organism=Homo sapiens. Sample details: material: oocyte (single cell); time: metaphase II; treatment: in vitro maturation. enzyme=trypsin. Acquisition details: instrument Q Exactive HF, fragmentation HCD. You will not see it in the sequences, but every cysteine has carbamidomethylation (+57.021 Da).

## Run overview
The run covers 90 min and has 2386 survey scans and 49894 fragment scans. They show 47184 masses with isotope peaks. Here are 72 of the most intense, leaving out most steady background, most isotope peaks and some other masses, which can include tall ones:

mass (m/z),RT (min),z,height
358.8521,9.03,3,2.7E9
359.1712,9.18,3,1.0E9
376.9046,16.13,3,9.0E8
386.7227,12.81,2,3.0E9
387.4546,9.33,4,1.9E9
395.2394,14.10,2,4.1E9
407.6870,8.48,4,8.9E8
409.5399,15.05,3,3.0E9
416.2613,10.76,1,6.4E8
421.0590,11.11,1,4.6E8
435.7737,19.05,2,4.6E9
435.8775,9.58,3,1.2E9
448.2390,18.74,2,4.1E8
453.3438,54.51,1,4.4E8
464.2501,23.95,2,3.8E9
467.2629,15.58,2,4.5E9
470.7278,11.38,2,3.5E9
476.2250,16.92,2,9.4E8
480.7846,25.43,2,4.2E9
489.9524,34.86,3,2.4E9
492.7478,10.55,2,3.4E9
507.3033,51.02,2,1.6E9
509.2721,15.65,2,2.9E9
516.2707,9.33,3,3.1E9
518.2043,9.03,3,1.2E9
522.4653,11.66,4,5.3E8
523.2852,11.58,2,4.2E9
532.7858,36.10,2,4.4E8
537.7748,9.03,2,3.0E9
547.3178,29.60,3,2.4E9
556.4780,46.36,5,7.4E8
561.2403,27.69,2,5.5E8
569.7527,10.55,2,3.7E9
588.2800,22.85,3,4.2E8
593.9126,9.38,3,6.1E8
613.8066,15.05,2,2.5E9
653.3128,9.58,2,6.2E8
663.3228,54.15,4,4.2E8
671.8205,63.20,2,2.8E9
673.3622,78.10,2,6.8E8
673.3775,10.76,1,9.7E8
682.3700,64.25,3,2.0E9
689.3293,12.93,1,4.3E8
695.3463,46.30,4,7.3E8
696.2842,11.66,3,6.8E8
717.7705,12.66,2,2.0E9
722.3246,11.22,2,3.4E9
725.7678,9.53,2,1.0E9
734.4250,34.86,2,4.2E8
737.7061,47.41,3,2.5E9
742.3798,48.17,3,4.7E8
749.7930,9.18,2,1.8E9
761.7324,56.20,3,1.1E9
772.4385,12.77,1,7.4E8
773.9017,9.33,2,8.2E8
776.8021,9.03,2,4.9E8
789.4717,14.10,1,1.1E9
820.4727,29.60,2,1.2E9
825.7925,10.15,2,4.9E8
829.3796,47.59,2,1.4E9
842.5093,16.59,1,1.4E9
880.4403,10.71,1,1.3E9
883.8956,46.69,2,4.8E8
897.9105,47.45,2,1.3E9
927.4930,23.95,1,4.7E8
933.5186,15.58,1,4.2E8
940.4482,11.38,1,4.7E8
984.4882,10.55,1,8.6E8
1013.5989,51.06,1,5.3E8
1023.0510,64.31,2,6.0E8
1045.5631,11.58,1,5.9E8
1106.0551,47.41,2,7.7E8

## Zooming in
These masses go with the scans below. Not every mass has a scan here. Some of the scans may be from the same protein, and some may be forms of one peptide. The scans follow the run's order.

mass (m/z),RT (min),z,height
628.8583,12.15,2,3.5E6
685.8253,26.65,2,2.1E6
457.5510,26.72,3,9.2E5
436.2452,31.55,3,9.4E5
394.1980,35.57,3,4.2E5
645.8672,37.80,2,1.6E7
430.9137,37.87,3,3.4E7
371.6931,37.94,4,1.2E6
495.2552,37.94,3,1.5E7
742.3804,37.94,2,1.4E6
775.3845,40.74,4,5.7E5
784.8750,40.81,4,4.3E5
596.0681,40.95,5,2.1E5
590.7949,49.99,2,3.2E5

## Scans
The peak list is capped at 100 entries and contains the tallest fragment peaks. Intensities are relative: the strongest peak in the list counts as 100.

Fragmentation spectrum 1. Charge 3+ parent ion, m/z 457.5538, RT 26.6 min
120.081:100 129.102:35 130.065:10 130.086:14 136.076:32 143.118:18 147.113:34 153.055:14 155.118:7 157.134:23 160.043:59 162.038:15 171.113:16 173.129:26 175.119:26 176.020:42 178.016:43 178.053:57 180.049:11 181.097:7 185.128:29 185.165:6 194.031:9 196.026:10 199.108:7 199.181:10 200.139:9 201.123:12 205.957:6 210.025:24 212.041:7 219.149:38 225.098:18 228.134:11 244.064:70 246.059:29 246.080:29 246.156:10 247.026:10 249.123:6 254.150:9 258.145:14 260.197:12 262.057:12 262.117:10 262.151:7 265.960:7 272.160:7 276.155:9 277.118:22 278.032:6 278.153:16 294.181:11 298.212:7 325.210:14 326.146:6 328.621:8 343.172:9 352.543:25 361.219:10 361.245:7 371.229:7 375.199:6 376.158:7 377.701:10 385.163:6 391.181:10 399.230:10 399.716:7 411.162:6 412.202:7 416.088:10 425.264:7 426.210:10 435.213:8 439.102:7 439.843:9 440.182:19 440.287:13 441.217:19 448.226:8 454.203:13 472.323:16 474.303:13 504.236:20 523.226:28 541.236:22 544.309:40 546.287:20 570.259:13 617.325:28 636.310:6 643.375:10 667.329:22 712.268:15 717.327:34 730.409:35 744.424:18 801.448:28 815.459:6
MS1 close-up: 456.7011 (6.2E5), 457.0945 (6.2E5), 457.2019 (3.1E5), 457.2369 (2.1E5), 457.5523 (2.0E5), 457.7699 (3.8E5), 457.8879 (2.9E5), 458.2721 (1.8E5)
Likeliest peptide: HSTQSLFEYMK
Certainty: very high
From: Tubulin-specific chaperone D (TBCD, Q9BTW9)
Ions assigned: 147.113: y1; 278.153: y2; 441.217: y3; 570.259: y4; 717.327: y5; 225.098: b2; 326.146: b3; 454.203: b4; 541.236: b5; 129.102: y1-H2O; 130.086: y1-NH3; 277.118: y4-NH3²⁺; 523.226: b5-H2O; 262.117: b5-H2O²⁺; 636.310: b6-H2O; 426.210: a4; 440.182: internal FEY; 120.081: Imm-F; 136.076: Imm-Y
Probable second peptide in the scan: LALLEEAR, charge 2, m/z 457.77; its peaks: 175.119: y1; 185.128: b2; 246.156: y2; 298.212: b3; 375.199: y3; 617.325: y5; 730.409: y6; 801.448: y7

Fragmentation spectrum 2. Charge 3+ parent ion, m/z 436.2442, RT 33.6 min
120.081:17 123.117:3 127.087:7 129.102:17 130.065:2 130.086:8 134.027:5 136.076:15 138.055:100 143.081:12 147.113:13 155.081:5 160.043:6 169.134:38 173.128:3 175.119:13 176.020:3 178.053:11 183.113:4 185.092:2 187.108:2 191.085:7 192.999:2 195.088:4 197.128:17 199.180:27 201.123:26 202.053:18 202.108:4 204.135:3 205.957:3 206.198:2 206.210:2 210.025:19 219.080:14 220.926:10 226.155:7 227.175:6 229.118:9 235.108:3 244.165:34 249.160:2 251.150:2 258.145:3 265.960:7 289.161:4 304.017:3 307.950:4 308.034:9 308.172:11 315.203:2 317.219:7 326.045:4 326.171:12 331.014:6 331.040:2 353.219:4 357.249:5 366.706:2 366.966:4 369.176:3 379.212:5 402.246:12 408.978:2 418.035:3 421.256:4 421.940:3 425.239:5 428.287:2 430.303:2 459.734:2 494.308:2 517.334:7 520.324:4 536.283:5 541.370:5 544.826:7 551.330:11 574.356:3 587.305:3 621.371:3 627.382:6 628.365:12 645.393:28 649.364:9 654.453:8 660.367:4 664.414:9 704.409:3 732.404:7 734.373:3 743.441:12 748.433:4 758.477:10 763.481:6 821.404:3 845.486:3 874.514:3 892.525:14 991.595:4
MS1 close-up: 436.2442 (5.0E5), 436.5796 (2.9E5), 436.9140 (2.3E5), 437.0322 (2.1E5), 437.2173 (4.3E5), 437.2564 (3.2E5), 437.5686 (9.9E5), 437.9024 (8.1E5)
Likeliest peptide: AM[+15.9949]PVEVLGHLPK
Certainty: very high
From: KH domain-containing protein 3 (KHDC3L, Q587J8)
Ions assigned: 147.113: y1; 244.165: y2; 357.249: y3; 494.308: y4; 551.330: y5; 664.414: y6; 763.481: y7; 892.525: y8; 991.595: y9; 544.826: y10²⁺; 219.080: b2; 129.102: y1-H2O; 130.086: y1-NH3; 226.155: y2-H2O; 874.514: y8-H2O; 155.081: b2-CH4SO; 191.085: a2
Probable second peptide in the scan: LLQSLGLK, charge 2, m/z 436.28; its peaks: 227.175: b2; 317.219: y3; 430.303: y4; 517.334: y5; 645.393: y6; 758.477: y7

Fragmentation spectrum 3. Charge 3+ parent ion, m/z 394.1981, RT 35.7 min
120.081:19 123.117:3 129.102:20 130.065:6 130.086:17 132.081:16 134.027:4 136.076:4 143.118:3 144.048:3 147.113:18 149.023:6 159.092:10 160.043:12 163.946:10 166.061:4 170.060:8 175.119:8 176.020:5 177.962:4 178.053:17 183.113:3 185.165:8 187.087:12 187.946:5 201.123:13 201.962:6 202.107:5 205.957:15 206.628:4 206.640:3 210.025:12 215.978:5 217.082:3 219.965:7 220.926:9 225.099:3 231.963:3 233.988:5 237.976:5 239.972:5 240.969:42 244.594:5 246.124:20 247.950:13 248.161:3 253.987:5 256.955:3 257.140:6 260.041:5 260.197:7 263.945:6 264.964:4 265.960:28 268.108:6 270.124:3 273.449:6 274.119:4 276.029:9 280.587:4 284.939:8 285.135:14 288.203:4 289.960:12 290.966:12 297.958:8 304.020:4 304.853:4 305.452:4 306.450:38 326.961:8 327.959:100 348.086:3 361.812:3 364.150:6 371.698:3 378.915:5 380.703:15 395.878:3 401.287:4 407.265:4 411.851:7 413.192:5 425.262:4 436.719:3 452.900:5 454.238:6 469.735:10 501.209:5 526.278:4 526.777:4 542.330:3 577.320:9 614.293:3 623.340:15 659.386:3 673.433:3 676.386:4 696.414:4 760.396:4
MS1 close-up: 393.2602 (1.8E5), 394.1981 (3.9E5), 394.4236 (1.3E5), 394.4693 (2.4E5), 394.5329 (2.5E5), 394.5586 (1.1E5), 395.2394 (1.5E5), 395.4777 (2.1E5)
Likeliest peptide: SWFHSEFLK
Certainty: high
From: KH domain-containing protein 3 (KHDC3L, Q587J8)
Ions assigned: 147.113: y1; 260.197: y2; 407.265: y3; 623.340: y5; 760.396: y6; 380.703: y6²⁺; 454.238: y7²⁺; 274.119: b2; 129.102: y1-H2O; 130.086: y1-NH3; 371.698: y6-H2O²⁺; 246.124: a2; 120.081: Imm-F; 159.092: Imm-W

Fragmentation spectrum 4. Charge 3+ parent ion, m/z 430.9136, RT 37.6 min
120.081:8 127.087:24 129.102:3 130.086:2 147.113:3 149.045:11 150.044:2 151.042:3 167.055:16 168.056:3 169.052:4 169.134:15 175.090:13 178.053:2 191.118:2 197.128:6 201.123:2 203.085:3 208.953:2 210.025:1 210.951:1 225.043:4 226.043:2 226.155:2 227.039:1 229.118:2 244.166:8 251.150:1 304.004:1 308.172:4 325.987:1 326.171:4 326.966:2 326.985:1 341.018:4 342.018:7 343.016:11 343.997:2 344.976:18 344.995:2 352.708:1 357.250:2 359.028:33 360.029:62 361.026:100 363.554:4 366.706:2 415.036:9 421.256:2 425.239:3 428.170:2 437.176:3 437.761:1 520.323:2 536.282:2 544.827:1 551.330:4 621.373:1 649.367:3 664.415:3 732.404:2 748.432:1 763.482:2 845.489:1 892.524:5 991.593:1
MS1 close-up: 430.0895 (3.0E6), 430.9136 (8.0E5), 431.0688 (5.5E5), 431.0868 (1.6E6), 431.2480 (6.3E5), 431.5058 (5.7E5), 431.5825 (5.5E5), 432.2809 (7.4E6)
Relative to scan 2, this peptide measures about 15.99 Da lighter. The peaks in common include that scan's y2, y3, y5, y6, y7, y8, y9 and y10²⁺. Moved by the same mass: that scan's b2 to 203.085.
Likeliest peptide: AMPVEVLGHLPK
Certainty: high
From: KH domain-containing protein 3 (KHDC3L, Q587J8)
Ions assigned: 147.113: y1; 244.166: y2; 357.250: y3; 551.330: y5; 664.415: y6; 763.482: y7; 892.524: y8; 991.593: y9; 544.827: y10²⁺; 363.554: y10³⁺; 203.085: b2; 129.102: y1-H2O; 130.086: y1-NH3; 226.155: y2-H2O; 437.761: y8-H2O²⁺; 175.090: a2; 425.239: precursor-NH3³⁺

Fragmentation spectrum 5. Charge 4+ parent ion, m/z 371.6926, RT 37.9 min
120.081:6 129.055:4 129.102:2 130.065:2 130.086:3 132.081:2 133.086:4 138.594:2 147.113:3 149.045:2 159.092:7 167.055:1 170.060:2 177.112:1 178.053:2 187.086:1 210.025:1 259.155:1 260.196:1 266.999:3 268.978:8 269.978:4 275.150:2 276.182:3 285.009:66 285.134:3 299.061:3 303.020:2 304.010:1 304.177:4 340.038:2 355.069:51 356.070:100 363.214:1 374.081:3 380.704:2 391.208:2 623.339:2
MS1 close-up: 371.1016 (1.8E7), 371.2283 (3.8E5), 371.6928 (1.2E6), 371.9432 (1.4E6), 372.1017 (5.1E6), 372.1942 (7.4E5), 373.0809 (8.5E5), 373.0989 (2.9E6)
Compared with scan 3, the neutral mass is about 303.17 Da heavier. The peaks in common include that scan's y1, y2, y5 and y6²⁺.
Likeliest peptide: RFSWFHSEFLK
Certainty: high
From: KH domain-containing protein 3 (KHDC3L, Q587J8)
Ions assigned: 147.113: y1; 260.196: y2; 623.339: y5; 380.704: y6²⁺; 304.177: b2; 391.208: b3; 129.102: y1-H2O; 130.086: y1-NH3; 276.182: a2; 363.214: a3; 120.081: Imm-F; 159.092: Imm-W

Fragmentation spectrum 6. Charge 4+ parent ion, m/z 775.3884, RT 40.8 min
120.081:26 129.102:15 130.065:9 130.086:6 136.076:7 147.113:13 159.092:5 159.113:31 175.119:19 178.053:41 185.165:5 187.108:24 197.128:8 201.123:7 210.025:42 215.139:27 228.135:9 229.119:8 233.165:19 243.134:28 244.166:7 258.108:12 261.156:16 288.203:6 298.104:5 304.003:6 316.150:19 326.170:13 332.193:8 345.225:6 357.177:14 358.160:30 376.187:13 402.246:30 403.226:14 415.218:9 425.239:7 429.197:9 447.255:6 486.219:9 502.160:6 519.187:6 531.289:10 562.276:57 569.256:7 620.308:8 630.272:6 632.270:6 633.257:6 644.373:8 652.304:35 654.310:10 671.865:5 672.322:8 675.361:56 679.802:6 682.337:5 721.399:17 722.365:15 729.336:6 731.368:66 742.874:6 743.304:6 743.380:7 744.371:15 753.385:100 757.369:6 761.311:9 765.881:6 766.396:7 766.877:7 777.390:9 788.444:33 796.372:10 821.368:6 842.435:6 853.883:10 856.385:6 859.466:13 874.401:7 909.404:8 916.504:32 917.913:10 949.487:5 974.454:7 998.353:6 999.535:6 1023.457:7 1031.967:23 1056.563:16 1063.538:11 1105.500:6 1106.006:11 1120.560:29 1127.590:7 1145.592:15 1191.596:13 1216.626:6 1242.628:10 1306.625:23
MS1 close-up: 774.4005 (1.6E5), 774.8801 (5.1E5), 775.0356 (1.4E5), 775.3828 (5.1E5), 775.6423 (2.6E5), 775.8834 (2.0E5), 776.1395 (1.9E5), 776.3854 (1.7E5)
Likeliest peptide: SVEVQEVGTQGSPVEVQEAGTQQSLQAANK
Certainty: high
From: KH domain-containing protein 3 (KHDC3L, Q587J8)
Ions assigned: 147.113: y1; 261.156: y2; 332.193: y3; 403.226: y4; 531.289: y5; 644.373: y6; 859.466: y8; 1145.592: y11; 1216.626: y12; 949.487: y18²⁺; 187.108: b2; 316.150: b3; 415.218: b4; 672.322: b6; 129.102: y1-H2O; 130.086: y1-NH3; 842.435: y8-NH3; 1127.590: y11-H2O; 654.310: b6-H2O; 753.385: b7-H2O; 159.113: a2; 258.108: internal EAG; 326.170: internal PVE; 357.177: internal EVQ; 425.239: internal PVEV; 682.337: internal PVEVQE
Probable second peptide in the scan: IEDAGM[+15.9949]QLLCGGLR, charge 2, m/z 774.88; its peaks: 175.119: y1; 243.134: b2; 288.203: y2; 345.225: y3; 358.160: b3; 402.246: y4; 429.197: b4; 486.219: b5; 562.276: y5; 633.257: b6; 675.361: y6; 761.311: b7; 788.444: y7; 874.401: b8; 916.504: y8; 1063.538: y9; 1120.560: y10; 1191.596: y11; 1306.625: y12

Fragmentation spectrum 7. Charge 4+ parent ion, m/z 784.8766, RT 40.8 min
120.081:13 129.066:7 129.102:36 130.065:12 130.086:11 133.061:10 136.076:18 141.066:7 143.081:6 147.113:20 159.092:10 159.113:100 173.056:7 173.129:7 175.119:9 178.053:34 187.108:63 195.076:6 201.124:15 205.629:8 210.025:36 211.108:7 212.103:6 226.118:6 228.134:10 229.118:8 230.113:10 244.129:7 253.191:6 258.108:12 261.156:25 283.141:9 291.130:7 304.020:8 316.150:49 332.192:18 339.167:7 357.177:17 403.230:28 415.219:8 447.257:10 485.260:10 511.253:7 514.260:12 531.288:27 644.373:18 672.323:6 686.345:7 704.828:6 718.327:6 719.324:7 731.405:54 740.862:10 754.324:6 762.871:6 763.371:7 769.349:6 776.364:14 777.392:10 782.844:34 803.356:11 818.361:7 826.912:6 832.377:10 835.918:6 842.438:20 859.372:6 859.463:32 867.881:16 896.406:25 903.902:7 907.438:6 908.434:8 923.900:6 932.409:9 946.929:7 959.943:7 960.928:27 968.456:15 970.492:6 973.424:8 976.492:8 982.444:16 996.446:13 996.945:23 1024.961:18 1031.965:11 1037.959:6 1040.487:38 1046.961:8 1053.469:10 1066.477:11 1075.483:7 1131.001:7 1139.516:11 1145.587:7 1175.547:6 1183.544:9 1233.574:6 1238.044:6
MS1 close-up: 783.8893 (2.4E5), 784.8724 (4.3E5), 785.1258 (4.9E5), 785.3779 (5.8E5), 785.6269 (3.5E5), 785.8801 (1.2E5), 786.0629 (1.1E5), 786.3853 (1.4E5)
Compared with scan 6, this peptide measures about 37.95 Da heavier. Shared peaks include scan 6's y1, y2, y3, y4, y5, y6, y8 and y11. Moved by the same mass, divided by the ion's charge: that scan's y18²⁺ to 968.456.
Likeliest peptide: SVEVQEVGTQGSPVEVQEAGTQQSLQAANK + a potassium ion in place of a proton (+37.956 Da) (site open)
Certainty: high
From: KH domain-containing protein 3 (KHDC3L, Q587J8)
Ions assigned: 147.113: y1; 261.156: y2; 332.192: y3; 403.230: y4; 531.288: y5; 644.373: y6; 731.405: y7; 859.463: y8; 1145.587: y11; 968.456: y18²⁺; 1040.487: y20²⁺; 1183.544: y23²⁺; 187.108: b2; 316.150: b3; 415.219: b4; 672.323: b6; 129.102: y1-H2O; 130.086: y1-NH3; 244.129: y2-NH3; 514.260: y5-NH3; 842.438: y8-NH3; 970.492: y9-NH3; 485.260: y9-H2O²⁺; 959.943: y18-NH3²⁺; 159.113: a2; 129.066: internal AG; 143.081: internal AA; 173.129: internal SL-CO; 201.124: internal SL; 211.108: internal VE-H2O; 212.103: internal TQ-H2O; 228.134: internal VQ; 229.118: internal VE; 230.113: internal TQ; 258.108: internal QE; 339.167: internal EVQ-H2O; 357.177: internal EVQ

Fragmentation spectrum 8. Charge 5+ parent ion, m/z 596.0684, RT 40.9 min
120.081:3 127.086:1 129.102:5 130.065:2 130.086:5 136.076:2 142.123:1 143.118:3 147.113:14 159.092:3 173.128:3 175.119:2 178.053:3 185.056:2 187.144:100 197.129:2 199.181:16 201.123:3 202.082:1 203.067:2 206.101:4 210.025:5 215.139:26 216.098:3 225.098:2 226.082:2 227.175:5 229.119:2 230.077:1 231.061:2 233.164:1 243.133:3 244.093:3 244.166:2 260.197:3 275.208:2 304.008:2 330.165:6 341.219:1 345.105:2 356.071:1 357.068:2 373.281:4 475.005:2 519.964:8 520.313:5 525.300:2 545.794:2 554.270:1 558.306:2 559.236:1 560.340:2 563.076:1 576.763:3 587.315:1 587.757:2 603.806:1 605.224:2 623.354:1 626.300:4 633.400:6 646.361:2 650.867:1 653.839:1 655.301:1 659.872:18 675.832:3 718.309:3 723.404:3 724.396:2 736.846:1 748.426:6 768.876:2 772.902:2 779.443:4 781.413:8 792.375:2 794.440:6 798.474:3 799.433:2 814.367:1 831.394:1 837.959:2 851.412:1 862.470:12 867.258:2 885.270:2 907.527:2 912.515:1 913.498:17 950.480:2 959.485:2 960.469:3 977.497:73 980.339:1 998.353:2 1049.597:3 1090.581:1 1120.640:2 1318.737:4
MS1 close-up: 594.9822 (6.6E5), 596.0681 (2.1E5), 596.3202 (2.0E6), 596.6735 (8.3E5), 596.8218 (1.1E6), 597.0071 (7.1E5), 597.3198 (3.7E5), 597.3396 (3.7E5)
Likeliest peptide: unassigned

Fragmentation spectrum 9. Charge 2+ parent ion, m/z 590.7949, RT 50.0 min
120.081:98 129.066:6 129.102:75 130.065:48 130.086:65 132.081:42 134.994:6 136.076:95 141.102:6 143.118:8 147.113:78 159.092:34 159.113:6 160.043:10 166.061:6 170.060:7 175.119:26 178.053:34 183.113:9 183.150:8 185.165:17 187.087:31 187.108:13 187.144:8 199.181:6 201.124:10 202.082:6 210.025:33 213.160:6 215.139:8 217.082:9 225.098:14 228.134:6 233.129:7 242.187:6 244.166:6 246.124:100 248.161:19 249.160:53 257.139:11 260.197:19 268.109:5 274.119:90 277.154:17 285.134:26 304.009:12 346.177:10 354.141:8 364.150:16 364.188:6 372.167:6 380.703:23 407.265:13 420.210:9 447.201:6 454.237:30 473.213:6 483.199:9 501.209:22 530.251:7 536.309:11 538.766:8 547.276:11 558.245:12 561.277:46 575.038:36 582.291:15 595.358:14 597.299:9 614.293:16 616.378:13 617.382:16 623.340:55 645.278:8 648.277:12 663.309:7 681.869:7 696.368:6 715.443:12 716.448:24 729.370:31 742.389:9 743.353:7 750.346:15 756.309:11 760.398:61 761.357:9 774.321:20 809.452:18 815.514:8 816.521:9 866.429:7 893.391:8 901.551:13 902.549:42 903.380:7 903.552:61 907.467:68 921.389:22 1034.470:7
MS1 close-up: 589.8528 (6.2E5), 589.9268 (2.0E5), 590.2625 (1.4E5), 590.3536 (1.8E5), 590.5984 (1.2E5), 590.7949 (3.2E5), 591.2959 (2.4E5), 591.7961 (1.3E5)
The same neutral mass as scan 3, in a different charge state, but 14 min later. The peaks in common include that scan's b2, y1, y2, y3, y5, y6, y6²⁺ and y7²⁺.
Likeliest peptide: SWFHSEFLK
Certainty: very high
From: KH domain-containing protein 3 (KHDC3L, Q587J8)
Ions assigned: 147.113: y1; 260.197: y2; 407.265: y3; 536.309: y4; 623.340: y5; 760.398: y6; 380.703: y6²⁺; 907.467: y7; 454.237: y7²⁺; 547.276: y8²⁺; 274.119: b2; 558.245: b4; 645.278: b5; 774.321: b6; 921.389: b7; 1034.470: b8; 129.102: y1-H2O; 130.086: y1-NH3; 242.187: y2-H2O; 742.389: y6-H2O; 538.766: y8-NH3²⁺; 756.309: b6-H2O; 903.380: b7-H2O; 246.124: a2; 530.251: a4; 893.391: a7; 217.082: internal SE; 225.098: internal HS; 257.139: internal FH-CO; 285.134: internal FH; 354.141: internal HSE; 364.150: internal SEF; 372.167: internal FHS; 501.209: internal FHSE; 120.081: Imm-F; 159.092: Imm-W

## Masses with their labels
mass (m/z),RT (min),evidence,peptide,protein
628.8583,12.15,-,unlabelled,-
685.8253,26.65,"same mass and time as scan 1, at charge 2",HSTQSLFEYMK,TBCD
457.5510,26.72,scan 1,HSTQSLFEYMK,TBCD
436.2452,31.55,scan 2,AM[+15.9949]PVEVLGHLPK,KHDC3L
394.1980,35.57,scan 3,SWFHSEFLK,KHDC3L
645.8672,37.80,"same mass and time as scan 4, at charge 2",AMPVEVLGHLPK,KHDC3L
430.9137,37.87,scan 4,AMPVEVLGHLPK,KHDC3L
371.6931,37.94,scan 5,RFSWFHSEFLK,KHDC3L
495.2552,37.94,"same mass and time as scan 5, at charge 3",RFSWFHSEFLK,KHDC3L
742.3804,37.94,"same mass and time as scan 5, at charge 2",RFSWFHSEFLK,KHDC3L
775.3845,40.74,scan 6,SVEVQEVGTQGSPVEVQEAGTQQSLQAANK,KHDC3L
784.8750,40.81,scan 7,"SVEVQEVGTQGSPVEVQEAGTQQSLQAANK, carrying a potassium ion in place of a proton (+37.956 Da) at an undetermined site",KHDC3L
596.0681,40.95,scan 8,unlabelled,-
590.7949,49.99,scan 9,SWFHSEFLK,KHDC3L

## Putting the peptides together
- Scans 2, 3, 4, 5, 6, 7 and 9: 4 peptides of KH domain-containing protein 3 (KHDC3L, Q587J8). These scans cover residues 18-40 and 159-188 of its 217 residues.